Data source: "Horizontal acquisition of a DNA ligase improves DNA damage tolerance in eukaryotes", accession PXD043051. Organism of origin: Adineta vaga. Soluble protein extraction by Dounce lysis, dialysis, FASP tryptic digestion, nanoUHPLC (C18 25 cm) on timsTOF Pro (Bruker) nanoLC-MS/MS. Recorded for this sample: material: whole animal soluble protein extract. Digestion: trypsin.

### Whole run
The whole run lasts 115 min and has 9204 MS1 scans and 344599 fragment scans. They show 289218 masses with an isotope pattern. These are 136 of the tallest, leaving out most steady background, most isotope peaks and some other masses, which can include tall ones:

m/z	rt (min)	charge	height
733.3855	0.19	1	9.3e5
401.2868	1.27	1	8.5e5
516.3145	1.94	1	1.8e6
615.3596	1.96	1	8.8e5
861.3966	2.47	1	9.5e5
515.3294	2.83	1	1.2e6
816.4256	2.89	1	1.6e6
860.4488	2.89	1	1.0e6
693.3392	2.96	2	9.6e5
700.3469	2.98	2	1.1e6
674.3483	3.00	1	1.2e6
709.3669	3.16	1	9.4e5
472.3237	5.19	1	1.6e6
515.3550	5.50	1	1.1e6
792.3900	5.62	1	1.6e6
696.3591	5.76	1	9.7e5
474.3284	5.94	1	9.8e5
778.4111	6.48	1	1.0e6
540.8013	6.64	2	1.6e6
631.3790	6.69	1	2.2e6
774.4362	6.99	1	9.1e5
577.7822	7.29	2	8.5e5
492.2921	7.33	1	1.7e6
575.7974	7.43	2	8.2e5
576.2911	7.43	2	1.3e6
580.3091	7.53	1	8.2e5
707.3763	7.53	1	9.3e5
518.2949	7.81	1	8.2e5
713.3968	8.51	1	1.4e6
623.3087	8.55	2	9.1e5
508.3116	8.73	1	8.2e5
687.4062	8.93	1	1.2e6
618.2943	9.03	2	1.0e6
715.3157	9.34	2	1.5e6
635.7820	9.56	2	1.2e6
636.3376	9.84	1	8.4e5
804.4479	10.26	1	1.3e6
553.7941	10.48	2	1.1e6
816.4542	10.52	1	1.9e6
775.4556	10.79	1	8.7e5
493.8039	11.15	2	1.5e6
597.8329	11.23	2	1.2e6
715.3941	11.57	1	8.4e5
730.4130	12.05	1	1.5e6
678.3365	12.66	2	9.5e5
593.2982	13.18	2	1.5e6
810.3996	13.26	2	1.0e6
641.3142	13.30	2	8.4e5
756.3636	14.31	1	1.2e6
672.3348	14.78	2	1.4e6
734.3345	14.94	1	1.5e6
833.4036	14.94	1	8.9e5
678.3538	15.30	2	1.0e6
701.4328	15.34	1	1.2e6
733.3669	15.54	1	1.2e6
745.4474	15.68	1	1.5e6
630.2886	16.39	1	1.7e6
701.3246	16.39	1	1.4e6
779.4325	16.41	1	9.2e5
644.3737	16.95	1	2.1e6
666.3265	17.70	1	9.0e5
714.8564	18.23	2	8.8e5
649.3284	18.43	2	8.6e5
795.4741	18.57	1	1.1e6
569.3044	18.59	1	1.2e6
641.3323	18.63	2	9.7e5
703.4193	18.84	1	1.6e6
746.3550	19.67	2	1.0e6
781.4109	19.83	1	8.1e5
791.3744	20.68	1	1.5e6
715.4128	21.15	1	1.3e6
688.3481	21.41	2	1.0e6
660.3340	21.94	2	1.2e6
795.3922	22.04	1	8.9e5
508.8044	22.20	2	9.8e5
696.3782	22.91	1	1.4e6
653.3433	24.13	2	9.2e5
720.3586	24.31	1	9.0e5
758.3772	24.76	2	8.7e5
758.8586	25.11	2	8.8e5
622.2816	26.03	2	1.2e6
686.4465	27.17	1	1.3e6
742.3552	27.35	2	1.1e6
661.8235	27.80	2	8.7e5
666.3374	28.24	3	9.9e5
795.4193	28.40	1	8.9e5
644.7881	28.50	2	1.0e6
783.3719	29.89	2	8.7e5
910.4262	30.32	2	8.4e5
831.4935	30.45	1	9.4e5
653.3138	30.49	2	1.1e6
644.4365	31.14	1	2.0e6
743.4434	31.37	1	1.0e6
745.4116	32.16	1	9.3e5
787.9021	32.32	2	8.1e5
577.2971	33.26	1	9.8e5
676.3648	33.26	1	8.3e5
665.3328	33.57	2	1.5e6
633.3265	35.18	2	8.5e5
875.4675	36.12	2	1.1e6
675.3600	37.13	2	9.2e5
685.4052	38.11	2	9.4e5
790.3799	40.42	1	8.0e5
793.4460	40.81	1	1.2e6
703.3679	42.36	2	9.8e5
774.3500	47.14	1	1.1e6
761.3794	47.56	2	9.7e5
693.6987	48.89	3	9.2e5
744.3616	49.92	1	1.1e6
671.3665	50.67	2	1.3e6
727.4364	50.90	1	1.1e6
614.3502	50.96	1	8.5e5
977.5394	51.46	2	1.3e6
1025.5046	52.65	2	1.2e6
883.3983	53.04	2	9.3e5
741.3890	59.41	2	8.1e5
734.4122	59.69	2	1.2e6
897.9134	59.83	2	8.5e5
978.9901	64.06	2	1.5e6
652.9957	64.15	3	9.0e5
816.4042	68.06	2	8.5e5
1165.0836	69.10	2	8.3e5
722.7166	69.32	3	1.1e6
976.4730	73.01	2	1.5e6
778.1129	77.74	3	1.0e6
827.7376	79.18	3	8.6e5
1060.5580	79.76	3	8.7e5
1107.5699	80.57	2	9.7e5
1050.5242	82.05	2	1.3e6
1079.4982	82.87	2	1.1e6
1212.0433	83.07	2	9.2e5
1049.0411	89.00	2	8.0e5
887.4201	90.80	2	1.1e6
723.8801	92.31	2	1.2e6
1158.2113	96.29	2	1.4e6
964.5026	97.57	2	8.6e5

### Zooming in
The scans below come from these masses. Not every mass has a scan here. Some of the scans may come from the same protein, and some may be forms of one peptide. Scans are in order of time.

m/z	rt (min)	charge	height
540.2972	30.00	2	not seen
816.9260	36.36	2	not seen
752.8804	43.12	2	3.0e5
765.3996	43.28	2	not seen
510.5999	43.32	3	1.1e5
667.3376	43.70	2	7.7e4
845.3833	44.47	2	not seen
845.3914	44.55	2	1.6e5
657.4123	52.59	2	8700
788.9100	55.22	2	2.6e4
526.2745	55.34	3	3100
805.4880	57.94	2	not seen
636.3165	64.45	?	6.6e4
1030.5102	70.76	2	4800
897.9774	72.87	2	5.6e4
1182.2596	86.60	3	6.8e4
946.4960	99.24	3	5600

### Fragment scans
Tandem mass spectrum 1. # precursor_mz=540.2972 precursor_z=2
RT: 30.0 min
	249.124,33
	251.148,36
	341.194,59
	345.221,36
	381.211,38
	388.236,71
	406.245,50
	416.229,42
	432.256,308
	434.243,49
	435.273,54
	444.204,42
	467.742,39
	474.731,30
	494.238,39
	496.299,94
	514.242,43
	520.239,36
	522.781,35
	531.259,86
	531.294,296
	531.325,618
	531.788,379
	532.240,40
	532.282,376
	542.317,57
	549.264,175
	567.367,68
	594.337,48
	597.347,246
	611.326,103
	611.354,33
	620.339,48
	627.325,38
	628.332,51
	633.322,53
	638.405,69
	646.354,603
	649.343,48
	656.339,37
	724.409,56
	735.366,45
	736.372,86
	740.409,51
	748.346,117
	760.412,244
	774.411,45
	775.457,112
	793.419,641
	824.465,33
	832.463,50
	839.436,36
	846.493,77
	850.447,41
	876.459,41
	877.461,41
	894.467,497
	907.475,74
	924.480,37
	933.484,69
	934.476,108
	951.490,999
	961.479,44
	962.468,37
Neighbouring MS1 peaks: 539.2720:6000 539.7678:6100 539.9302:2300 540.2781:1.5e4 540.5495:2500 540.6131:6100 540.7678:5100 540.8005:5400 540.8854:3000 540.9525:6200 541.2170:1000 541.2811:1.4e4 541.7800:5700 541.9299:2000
Labelled peaks:
345.221 y3
432.256 y4
531.325 y5
646.354 y6
793.419 y7
894.467 y8
951.490 y9
434.243 b4
549.264 b5
735.366 b7
876.459 y8-H2O
933.484 y9-H2O
416.229 b4-H2O
531.259 b5-H2O
532.240 b5-NH3
406.245 a4
531.294 parent-H2O++
249.124 int. TF
877.461 y8-H2O iso1
Peptide: KGTFDVSLGR, probability 99%
Protein: Vitellogenin domain-containing protein (BJG266_LOCUS6669, A0A813UJY2, Adineta steineri)

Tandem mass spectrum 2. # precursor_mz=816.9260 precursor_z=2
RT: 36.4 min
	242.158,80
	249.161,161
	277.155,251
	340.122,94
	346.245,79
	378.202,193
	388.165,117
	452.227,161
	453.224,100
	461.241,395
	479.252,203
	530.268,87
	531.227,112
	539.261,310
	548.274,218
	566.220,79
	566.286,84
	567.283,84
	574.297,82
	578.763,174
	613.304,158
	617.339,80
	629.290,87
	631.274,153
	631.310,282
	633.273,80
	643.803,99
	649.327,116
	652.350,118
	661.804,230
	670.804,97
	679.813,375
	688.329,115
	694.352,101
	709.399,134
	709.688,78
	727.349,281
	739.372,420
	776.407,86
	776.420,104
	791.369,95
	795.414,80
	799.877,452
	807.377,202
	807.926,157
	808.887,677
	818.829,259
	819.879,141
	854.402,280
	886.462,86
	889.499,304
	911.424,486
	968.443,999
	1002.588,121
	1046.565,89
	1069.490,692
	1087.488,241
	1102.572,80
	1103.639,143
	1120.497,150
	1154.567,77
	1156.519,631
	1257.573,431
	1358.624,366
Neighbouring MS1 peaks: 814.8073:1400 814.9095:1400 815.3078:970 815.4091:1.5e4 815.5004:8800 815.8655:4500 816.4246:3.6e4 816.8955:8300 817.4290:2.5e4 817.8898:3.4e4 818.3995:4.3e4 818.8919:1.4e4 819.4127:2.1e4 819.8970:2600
Labelled peaks:
346.245 y3
776.420 y7
889.499 y8
1002.588 y9
1103.639 y10
631.274 b6
1358.624 b13
1154.567 b11-H2O
807.926 parent-H2O++
Peptide: TDGQQTIISDIDAKK, probability 65% or another sequence or form, probability 35%
Protein: Vitellogenin domain-containing protein (BJG266_LOCUS6669, A0A813UJY2, Adineta steineri), if the peptide is right

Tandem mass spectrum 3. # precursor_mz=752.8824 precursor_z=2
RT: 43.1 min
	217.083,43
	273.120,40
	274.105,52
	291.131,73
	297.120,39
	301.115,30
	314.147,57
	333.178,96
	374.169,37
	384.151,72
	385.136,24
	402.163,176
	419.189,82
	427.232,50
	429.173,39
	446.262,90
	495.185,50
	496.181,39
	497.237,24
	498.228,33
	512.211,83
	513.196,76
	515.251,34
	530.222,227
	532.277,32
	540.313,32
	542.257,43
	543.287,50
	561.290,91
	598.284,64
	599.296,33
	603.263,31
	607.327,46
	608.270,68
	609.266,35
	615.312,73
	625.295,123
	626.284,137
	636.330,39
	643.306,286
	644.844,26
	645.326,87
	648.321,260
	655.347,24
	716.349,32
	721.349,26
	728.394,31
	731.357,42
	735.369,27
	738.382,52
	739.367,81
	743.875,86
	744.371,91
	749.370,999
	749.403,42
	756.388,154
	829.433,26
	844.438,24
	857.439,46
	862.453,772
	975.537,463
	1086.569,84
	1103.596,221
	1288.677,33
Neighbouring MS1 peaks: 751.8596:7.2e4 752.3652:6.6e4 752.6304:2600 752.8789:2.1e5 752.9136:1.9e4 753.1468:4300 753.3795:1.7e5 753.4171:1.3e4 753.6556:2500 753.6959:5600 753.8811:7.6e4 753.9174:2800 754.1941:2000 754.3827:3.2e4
Labelled peaks:
333.178 y3
446.262 y4
561.290 y5
648.321 y6
862.453 y8
975.537 y9
1103.596 y10
1288.677 y12
644.844 y12++
217.083 b2
274.105 b3
402.163 b4
530.222 b5
643.306 b6
857.439 b8
844.438 y8-H2O
1086.569 y10-NH3
607.327 y11-H2O++
636.330 y12-NH3++
384.151 b4-H2O
385.136 b4-NH3
512.211 b5-H2O
513.196 b5-NH3
625.295 b6-H2O
626.284 b6-NH3
374.169 a4
615.312 a6
743.875 parent-H2O++
744.371 parent-NH3++
301.115 int. DGQ
314.147 int. GQQ
427.232 int. GQQI
429.173 int. DGQQ
Peptide: TDGQQITISDIDAK, probability 75% or another sequence or form, probability 25%

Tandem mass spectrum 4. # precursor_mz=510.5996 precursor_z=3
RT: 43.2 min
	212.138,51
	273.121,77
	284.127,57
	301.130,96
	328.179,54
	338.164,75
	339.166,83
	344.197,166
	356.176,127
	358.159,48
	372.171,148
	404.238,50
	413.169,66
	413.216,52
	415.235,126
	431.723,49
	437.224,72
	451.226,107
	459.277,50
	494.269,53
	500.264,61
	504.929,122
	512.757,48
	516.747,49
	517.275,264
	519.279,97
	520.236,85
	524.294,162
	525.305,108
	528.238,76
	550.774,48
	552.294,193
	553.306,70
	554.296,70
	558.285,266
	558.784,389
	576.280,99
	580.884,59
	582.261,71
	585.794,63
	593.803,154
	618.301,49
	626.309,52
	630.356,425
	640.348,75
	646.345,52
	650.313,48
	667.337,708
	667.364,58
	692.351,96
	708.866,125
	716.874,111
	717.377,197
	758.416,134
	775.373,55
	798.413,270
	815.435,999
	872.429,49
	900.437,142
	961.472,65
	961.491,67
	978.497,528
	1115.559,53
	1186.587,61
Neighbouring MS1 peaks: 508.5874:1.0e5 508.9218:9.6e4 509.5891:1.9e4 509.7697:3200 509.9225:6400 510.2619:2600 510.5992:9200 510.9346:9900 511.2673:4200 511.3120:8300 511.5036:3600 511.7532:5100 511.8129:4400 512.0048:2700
Labelled peaks:
517.275 y4
630.356 y5
758.416 y6
815.435 y7
978.497 y8
1115.559 y9
558.285 y9++
593.803 y10++
667.337 y11++
716.874 y12++
344.197 b3
415.235 b4
552.294 b5
900.437 b8
273.121 y2-NH3
798.413 y7-NH3
961.472 y8-NH3
504.929 parent-NH3+++
301.130 int. HY
413.216 int. GQIN
Peptide: PVFAHYGQINIDR, probability 99%
Protein: Vitellogenin domain-containing protein (BJG266_LOCUS6669, A0A813UJY2, Adineta steineri)

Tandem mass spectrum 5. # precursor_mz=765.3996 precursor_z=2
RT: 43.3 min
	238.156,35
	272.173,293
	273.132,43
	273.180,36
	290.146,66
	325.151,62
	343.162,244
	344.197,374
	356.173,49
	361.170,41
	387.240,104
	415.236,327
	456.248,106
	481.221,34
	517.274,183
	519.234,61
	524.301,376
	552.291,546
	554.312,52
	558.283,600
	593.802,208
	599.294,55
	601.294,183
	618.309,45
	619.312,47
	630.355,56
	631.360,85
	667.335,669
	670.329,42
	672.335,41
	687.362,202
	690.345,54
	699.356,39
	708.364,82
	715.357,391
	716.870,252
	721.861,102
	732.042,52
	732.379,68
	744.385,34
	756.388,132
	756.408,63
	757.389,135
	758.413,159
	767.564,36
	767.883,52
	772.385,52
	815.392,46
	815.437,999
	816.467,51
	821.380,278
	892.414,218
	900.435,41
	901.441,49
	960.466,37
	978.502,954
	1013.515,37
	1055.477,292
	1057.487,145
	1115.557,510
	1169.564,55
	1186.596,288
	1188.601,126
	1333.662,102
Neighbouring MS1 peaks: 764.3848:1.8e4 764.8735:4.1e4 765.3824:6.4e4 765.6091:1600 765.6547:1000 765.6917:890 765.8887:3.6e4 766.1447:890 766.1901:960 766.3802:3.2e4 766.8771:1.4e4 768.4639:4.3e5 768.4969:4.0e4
The same neutral mass as scan 4, in a different charge state and at about the same time. Recurring here: that scan's y6, y7, y8, y9, y9++, y10++, y11++ and y12++.
Labelled peaks:
290.146 y2
517.274 y4
630.355 y5
758.413 y6
815.437 y7
978.502 y8
1115.557 y9
558.283 y9++
1186.596 y10
593.802 y10++
1333.662 y11
667.335 y11++
716.870 y12++
344.197 b3
415.236 b4
552.291 b5
715.357 b6
772.385 b7
900.435 b8
1013.515 b9
1169.564 y10-NH3
708.364 y12-NH3++
387.240 a4
524.301 a5
687.362 a6
744.385 a7
756.388 parent-H2O++
343.162 int. NID
356.173 int. FAH
456.248 int. INID
519.234 int. FAHY
Peptide: PVFAHYGQINIDR, probability 99%
Protein: Vitellogenin domain-containing protein (BJG266_LOCUS6669, A0A813UJY2, Adineta steineri)

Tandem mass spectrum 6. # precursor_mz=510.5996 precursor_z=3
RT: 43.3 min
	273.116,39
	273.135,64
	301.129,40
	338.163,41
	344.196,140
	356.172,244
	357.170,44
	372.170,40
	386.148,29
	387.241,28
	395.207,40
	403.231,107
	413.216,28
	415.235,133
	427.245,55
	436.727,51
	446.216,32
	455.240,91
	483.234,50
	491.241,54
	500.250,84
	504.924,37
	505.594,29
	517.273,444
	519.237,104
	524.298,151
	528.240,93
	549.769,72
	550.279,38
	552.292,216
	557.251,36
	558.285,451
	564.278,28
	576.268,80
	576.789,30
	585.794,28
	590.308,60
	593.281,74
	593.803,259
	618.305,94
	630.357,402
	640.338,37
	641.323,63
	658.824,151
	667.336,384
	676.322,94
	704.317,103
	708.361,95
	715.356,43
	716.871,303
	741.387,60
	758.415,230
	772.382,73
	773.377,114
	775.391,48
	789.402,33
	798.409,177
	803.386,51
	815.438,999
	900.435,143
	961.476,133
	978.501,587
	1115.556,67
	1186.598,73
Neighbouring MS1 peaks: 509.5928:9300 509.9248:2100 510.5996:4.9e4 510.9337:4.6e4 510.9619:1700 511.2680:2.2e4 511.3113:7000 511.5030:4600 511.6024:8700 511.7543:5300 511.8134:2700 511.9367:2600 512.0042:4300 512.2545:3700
The same precursor as scan 4 and at about the same time. Recurring here: that scan's y6, y7, y8, y9, y9++, y10++, y11++ and y12++.
Labelled peaks:
403.231 y3
517.273 y4
630.357 y5
758.415 y6
815.438 y7
978.501 y8
1115.556 y9
558.285 y9++
1186.598 y10
593.803 y10++
667.336 y11++
716.871 y12++
344.196 b3
415.235 b4
552.292 b5
715.356 b6
772.382 b7
900.435 b8
273.116 y2-NH3
500.250 y4-NH3
741.387 y6-NH3
798.409 y7-NH3
961.476 y8-NH3
549.769 y9-NH3++
658.824 y11-NH3++
708.361 y12-NH3++
387.241 a4
524.298 a5
504.924 parent-NH3+++
273.135 int. HY-CO
301.129 int. HY
356.172 int. FAH
372.170 int. AHY
413.216 int. GQIN
455.240 int. VFAH
519.237 int. FAHY
Peptide: PVFAHYGQINIDR, probability 99%
Protein: Vitellogenin domain-containing protein (BJG266_LOCUS6669, A0A813UJY2, Adineta steineri)

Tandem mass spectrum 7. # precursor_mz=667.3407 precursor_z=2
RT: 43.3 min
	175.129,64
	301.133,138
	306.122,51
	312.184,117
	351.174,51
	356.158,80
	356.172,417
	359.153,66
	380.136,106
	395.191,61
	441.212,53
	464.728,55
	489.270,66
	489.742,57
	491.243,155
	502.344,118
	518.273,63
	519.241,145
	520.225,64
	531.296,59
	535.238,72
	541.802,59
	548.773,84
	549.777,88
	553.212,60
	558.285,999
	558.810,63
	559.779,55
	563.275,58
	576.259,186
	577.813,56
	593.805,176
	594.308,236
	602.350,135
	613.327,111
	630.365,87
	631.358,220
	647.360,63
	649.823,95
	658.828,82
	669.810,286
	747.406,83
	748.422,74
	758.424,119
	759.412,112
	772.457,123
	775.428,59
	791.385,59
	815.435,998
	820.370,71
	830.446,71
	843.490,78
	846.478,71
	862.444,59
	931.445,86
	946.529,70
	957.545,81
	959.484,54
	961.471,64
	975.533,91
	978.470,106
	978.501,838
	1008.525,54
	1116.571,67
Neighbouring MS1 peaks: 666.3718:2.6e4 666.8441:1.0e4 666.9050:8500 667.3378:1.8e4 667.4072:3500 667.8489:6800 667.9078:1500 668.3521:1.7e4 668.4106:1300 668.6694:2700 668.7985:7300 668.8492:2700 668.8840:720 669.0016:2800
Relative to scan 4, this peptide measures about 196.11 Da lighter. Shared peaks include that scan's y5, y6, y7, y8, y9++ and y10++.
Labelled peaks:
630.365 y5
758.424 y6
815.435 y7
978.501 y8
558.285 y9++
593.805 y10++
356.172 b3
519.241 b4
576.259 b5
931.445 b8
613.327 y5-NH3
961.471 y8-NH3
549.777 y9-NH3++
491.243 a4
658.828 parent-NH3++
301.133 int. HY
594.308 y10++ iso1
Peptide: FAHYGQINIDR, probability 99%
Protein: Vitellogenin domain-containing protein (BJG266_LOCUS6669, A0A813UJY2, Adineta steineri)

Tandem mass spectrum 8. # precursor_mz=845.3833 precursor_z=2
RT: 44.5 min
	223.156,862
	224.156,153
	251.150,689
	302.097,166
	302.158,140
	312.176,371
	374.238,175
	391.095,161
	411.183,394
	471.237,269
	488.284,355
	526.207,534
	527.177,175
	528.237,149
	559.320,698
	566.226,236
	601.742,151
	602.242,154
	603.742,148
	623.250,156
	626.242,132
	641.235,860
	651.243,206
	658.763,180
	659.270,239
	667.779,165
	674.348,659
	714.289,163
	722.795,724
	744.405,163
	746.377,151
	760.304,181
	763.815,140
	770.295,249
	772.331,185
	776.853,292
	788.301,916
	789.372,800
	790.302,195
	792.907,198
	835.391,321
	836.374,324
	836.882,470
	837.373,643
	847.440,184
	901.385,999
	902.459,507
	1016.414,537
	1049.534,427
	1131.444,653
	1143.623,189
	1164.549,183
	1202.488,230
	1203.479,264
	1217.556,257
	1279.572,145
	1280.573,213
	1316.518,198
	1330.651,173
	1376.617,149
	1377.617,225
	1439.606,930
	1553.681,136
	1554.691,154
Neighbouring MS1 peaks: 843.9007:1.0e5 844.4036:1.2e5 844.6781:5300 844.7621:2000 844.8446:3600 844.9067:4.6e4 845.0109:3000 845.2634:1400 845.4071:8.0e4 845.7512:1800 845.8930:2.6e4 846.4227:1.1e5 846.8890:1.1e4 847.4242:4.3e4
Labelled peaks:
374.238 y3
488.284 y4
559.320 y5
674.348 y6
789.372 y7
902.459 y8
1049.534 y9
1164.549 y10
1279.572 y11
1439.606 y12
776.853 y13++
251.150 b2
411.183 b3
526.207 b4
641.235 b5
788.301 b6
901.385 b7
1016.414 b8
1131.444 b9
566.226 b9++
1202.488 b10
601.742 b10++
1316.518 b11
658.763 b11++
722.795 b12++
772.331 b13++
770.295 b6-H2O
714.289 b12-NH3++
763.815 b13-NH3++
223.156 a2
760.304 a6
836.374 parent-H2O++
302.097 int. DDA
391.095 int. C(cam)DD
602.242 b10++ iso1
659.270 b11++ iso1
836.882 parent-H2O++ iso1
1280.573 y11 iso1
Peptide: HIC(cam)DDFIDDANQVK, probability 99%
Protein: Vitellogenin domain-containing protein (BJG266_LOCUS6669, A0A813UJY2, Adineta steineri)

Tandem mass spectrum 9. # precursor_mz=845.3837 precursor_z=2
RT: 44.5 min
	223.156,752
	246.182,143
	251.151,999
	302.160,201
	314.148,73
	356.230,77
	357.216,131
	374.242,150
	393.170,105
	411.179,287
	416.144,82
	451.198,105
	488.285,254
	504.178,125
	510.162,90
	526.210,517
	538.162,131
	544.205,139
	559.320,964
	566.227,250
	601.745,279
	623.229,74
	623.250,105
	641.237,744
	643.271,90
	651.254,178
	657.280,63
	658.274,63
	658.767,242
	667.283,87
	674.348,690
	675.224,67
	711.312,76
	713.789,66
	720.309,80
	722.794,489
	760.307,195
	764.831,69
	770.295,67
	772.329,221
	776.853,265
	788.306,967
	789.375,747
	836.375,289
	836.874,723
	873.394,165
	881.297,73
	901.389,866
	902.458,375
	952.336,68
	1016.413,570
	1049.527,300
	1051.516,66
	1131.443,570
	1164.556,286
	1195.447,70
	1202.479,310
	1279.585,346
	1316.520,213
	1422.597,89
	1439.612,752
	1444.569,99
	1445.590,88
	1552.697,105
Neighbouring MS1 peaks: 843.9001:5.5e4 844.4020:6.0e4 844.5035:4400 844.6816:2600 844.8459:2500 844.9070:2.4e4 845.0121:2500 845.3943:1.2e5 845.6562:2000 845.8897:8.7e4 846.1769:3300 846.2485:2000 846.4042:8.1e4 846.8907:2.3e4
Same precursor as scan 8 and at about the same time. The peaks in common include that scan's y6, y7, y8, y9, y10, y11, y12 and y13++.
Labelled peaks:
246.182 y2
374.242 y3
488.285 y4
559.320 y5
674.348 y6
789.375 y7
902.458 y8
1049.527 y9
1164.556 y10
1279.585 y11
1439.612 y12
720.309 y12++
1552.697 y13
776.853 y13++
251.151 b2
411.179 b3
526.210 b4
641.237 b5
788.306 b6
901.389 b7
451.198 b7++
1016.413 b8
1131.443 b9
566.227 b9++
1202.479 b10
601.745 b10++
1316.520 b11
658.767 b11++
722.794 b12++
772.329 b13++
356.230 y3-H2O
357.216 y3-NH3
1422.597 y12-NH3
711.312 y12-H2O++
393.170 b3-H2O
623.229 b5-H2O
770.295 b6-H2O
713.789 b12-H2O++
223.156 a2
760.307 a6
873.394 a7
836.375 parent-H2O++
836.874 parent-NH3++
314.148 int. ANQ
416.144 int. DDAN
504.178 int. IC(cam)DD
538.162 int. C(cam)DDF
Peptide: HIC(cam)DDFIDDANQVK, probability 99%
Protein: Vitellogenin domain-containing protein (BJG266_LOCUS6669, A0A813UJY2, Adineta steineri)

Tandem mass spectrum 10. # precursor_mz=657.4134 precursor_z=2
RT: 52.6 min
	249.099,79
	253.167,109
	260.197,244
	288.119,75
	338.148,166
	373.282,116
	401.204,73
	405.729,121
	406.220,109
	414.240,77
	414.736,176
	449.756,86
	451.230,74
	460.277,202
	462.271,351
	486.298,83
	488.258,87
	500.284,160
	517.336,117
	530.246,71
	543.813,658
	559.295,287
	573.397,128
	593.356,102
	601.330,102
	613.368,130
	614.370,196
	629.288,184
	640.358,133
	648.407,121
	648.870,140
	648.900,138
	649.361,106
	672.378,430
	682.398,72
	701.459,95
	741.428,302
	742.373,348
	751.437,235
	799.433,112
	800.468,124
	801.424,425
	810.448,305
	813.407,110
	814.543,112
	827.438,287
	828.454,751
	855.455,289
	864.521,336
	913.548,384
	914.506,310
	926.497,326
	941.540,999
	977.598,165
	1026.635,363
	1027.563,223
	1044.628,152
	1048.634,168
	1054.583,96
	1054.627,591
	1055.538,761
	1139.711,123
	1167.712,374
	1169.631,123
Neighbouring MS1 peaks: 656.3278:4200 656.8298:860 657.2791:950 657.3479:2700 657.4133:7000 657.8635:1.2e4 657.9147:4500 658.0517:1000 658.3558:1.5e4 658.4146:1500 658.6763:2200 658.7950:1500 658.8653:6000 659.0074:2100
Labelled peaks: no ion series assigned
Peptide: none found

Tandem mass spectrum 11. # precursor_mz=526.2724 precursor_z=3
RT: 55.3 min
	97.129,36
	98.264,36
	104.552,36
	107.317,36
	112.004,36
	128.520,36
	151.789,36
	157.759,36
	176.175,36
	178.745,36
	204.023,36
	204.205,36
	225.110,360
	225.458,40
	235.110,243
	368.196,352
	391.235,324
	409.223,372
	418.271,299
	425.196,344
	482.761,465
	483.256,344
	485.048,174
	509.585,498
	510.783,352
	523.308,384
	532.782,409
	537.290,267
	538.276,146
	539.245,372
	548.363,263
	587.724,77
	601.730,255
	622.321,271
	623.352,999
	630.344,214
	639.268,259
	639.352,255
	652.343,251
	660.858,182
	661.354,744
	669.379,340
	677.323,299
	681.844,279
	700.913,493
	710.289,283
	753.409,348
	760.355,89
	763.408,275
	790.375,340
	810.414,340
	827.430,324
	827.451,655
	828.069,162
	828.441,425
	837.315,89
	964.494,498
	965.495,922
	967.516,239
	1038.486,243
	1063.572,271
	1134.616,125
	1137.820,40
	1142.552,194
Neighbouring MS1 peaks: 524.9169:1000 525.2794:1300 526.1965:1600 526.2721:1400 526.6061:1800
Labelled peaks:
409.223 y3
623.352 y5
827.451 y7
964.494 y8
482.761 y8++
1063.572 y9
1134.616 y10
660.858 y11++
753.409 y6-NH3
810.414 y7-NH3
652.343 y11-NH3++
425.196 b4-H2O
790.375 b8-NH3
1038.486 b10-NH3
Peptide: GQAWAVHGFTIAYR, probability 98%
Protein: Uncharacterized protein (BJG266_LOCUS16869, A0A814I444, Adineta steineri)

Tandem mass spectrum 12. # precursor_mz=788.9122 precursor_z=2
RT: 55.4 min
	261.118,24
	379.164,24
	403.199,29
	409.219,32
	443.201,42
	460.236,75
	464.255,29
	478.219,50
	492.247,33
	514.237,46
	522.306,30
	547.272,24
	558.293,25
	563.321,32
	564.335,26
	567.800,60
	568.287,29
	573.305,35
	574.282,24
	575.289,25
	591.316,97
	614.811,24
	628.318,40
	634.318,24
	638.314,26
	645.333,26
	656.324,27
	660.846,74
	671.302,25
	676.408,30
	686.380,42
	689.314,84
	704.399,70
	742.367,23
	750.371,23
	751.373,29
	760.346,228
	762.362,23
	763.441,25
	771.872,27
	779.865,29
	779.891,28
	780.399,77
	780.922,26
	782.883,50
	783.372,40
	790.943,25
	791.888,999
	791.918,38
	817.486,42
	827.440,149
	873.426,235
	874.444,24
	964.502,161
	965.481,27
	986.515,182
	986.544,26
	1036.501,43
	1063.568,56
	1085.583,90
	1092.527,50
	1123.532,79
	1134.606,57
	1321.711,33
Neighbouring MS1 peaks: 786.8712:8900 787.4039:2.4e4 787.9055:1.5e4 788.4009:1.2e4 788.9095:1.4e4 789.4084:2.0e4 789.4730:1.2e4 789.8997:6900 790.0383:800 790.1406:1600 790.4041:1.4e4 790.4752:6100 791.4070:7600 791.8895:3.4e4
Same neutral mass as scan 11, at another charge and at about the same time. Shared peaks include that scan's y3, y7, y8, y9, y10 and y11++.
Labelled peaks:
409.219 y3
522.306 y4
827.440 y7
964.502 y8
1063.568 y9
1134.606 y10
567.800 y10++
660.846 y11++
443.201 b4
514.237 b5
750.371 b7
779.891 parent-H2O++
780.399 parent-NH3++
Peptide: GQAWAVHGFTIAYR, probability 99%
Protein: Uncharacterized protein (BJG266_LOCUS16869, A0A814I444, Adineta steineri)

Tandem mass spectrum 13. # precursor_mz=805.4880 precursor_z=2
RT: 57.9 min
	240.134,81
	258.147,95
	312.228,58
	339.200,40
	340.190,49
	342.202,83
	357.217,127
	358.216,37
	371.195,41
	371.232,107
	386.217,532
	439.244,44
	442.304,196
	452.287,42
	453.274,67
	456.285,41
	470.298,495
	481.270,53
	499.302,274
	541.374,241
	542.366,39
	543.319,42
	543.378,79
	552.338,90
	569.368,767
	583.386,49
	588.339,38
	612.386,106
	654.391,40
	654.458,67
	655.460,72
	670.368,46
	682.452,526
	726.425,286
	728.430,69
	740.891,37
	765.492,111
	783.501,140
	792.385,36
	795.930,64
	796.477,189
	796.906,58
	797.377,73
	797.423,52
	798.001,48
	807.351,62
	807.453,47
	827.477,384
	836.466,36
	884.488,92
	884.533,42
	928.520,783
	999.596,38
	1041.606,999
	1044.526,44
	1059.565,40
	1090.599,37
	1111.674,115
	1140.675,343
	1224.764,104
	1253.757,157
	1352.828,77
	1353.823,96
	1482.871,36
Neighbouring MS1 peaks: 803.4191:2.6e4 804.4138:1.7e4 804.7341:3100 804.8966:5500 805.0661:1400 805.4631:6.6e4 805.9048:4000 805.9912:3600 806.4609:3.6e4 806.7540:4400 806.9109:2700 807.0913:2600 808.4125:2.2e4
Labelled peaks: no ion series assigned
Peptide: not identified

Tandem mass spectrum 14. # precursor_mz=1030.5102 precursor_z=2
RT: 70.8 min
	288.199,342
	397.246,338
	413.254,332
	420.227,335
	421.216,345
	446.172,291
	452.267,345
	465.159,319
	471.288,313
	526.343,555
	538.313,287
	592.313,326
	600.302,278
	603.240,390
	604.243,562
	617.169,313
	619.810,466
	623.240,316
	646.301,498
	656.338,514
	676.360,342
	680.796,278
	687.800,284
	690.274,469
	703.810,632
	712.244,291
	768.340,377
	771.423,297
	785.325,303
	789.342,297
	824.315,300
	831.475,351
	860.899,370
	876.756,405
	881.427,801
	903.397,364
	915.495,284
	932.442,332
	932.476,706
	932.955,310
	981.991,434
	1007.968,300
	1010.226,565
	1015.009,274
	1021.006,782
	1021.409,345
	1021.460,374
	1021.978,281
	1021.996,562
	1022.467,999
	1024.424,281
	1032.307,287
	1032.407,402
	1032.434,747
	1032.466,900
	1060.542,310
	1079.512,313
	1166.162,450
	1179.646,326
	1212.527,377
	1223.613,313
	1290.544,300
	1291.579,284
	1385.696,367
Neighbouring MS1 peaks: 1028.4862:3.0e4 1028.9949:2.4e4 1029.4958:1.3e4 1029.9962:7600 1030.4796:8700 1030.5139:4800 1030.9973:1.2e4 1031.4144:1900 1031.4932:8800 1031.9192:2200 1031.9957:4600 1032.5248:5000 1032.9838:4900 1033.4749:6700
Labelled peaks: no ion series assigned
Peptide: none found
Several fragments fit a peptide of similar m/z: C(cam)IAEESFYQDGNLILC(cam)K, charge 2, m/z 1030.48; its peaks: y3 420.227, b5 603.240, b6 690.274, y9 1060.542, y10 1223.613

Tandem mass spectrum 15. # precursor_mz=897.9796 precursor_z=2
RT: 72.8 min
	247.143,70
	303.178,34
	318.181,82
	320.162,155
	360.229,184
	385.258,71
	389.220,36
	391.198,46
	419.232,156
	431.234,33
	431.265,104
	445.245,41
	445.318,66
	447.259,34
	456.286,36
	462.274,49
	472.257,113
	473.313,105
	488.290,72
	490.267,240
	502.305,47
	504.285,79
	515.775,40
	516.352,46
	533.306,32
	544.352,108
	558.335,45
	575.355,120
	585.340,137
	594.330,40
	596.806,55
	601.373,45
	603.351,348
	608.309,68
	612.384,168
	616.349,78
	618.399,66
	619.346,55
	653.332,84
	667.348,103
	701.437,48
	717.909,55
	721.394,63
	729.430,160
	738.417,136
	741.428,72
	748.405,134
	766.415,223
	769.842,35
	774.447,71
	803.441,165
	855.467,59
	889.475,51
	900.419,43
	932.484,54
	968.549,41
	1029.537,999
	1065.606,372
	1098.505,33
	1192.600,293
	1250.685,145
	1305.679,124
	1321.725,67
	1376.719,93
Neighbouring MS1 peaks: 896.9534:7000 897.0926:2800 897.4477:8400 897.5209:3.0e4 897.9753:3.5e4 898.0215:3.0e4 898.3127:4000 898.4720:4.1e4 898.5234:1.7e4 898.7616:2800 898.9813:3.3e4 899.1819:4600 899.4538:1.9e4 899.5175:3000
Labelled peaks: no ion series assigned
Peptide: unknown

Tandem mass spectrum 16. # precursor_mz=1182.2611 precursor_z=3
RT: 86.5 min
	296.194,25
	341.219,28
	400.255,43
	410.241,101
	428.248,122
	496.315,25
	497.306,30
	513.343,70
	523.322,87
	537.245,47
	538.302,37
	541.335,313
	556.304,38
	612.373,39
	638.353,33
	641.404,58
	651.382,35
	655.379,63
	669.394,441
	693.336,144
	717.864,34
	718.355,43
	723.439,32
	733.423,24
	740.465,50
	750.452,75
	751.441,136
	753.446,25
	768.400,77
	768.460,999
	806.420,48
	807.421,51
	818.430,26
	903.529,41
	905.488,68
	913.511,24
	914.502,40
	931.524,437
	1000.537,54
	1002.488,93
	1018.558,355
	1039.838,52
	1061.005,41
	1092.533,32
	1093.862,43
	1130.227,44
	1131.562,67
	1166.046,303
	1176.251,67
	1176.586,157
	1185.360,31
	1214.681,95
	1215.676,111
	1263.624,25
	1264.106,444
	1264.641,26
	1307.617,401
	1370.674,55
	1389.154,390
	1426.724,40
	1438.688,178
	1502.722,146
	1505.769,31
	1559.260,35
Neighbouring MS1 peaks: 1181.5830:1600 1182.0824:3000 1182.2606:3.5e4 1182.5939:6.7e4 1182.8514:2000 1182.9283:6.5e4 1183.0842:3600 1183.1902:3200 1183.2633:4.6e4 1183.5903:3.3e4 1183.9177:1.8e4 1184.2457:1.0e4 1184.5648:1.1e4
Labelled peaks:
537.245 y4
693.336 y6
806.420 y7
905.488 y8
341.219 b3
428.248 b4
541.335 b5
612.373 b6
1263.624 y23-NH3++
410.241 b4-H2O
523.322 b5-H2O
400.255 a4
513.343 a5
1176.586 parent-NH3+++
Peptide: (cam)-GILSLAQVYSPVPTDGENIVREEDVLGVC(cam)TTR, probability 35% or another sequence or form, probability 65%

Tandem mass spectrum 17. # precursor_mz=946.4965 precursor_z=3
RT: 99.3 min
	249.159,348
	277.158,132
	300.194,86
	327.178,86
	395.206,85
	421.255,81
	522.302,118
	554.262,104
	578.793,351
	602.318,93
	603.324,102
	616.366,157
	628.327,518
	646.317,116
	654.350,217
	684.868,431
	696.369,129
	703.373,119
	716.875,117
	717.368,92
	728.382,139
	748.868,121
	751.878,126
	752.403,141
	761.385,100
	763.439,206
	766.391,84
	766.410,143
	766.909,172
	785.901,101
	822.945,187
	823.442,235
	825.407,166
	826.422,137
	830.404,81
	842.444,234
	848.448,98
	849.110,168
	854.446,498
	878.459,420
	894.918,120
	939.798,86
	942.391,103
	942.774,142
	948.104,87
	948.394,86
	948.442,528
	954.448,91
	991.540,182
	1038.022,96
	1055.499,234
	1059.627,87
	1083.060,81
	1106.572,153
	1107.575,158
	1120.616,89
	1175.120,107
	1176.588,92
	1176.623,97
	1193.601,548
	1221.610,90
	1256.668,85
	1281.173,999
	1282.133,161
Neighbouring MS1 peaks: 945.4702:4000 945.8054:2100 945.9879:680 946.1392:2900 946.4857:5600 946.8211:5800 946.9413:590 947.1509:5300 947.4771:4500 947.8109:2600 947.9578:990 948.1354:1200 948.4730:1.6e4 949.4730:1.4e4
Labelled peaks:
616.366 y5
763.439 y6
878.459 y7
991.540 y8
1106.572 y9
1193.601 y10
703.373 y12++
1175.120 y20++
1281.173 y22++
854.446 y22+++
277.158 b2
602.318 b5
716.875 b12++
766.410 b13++
822.945 b14++
1038.022 b18++
1176.588 y10-NH3
751.878 y13-H2O++
249.159 a2
766.909 b13++ iso1
823.442 b14++ iso1
1107.575 y9 iso1
Peptide: LYPDIPRPFAFDVLSDLDFELLNK, probability 90%
Protein: Vitellogenin domain-containing protein (BJG266_LOCUS6669, A0A813UJY2, Adineta steineri)

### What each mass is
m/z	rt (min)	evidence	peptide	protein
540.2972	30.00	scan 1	KGTFDVSLGR	Vitellogenin domain-containing protein (A0A813UJY2)
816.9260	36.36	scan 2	TDGQQTIISDIDAKK (uncertain)	Vitellogenin domain-containing protein (A0A813UJY2), if the peptide is right
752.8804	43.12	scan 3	TDGQQITISDIDAK (uncertain)	-
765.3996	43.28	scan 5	PVFAHYGQINIDR	Vitellogenin domain-containing protein (A0A813UJY2)
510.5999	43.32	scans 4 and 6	PVFAHYGQINIDR	Vitellogenin domain-containing protein (A0A813UJY2)
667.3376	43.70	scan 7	FAHYGQINIDR	Vitellogenin domain-containing protein (A0A813UJY2)
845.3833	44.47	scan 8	HIC(cam)DDFIDDANQVK	Vitellogenin domain-containing protein (A0A813UJY2)
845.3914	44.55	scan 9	HIC(cam)DDFIDDANQVK	Vitellogenin domain-containing protein (A0A813UJY2)
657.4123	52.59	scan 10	unknown	-
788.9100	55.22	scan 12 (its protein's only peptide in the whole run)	GQAWAVHGFTIAYR	Uncharacterized protein (A0A814I444) (rests on one peptide)
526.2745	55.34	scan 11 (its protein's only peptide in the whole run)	GQAWAVHGFTIAYR	Uncharacterized protein (A0A814I444) (rests on one peptide)
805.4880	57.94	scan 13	unknown	-
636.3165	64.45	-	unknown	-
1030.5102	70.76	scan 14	unknown	-
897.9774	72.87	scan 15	unknown	-
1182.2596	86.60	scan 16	(cam)-GILSLAQVYSPVPTDGENIVREEDVLGVC(cam)TTR (only a guess)	-
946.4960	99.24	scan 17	LYPDIPRPFAFDVLSDLDFELLNK	Vitellogenin domain-containing protein (A0A813UJY2)

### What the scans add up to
- Scans 1, 4, 5, 6, 7, 8, 9 and 17: 5 peptides of Vitellogenin domain-containing protein (BJG266_LOCUS6669, A0A813UJY2, Adineta steineri). These scans cover residues 541-554, 1357-1380, 1589-1601 and 1901-1910 of its 3012 residues. Scan 2 may belong here too.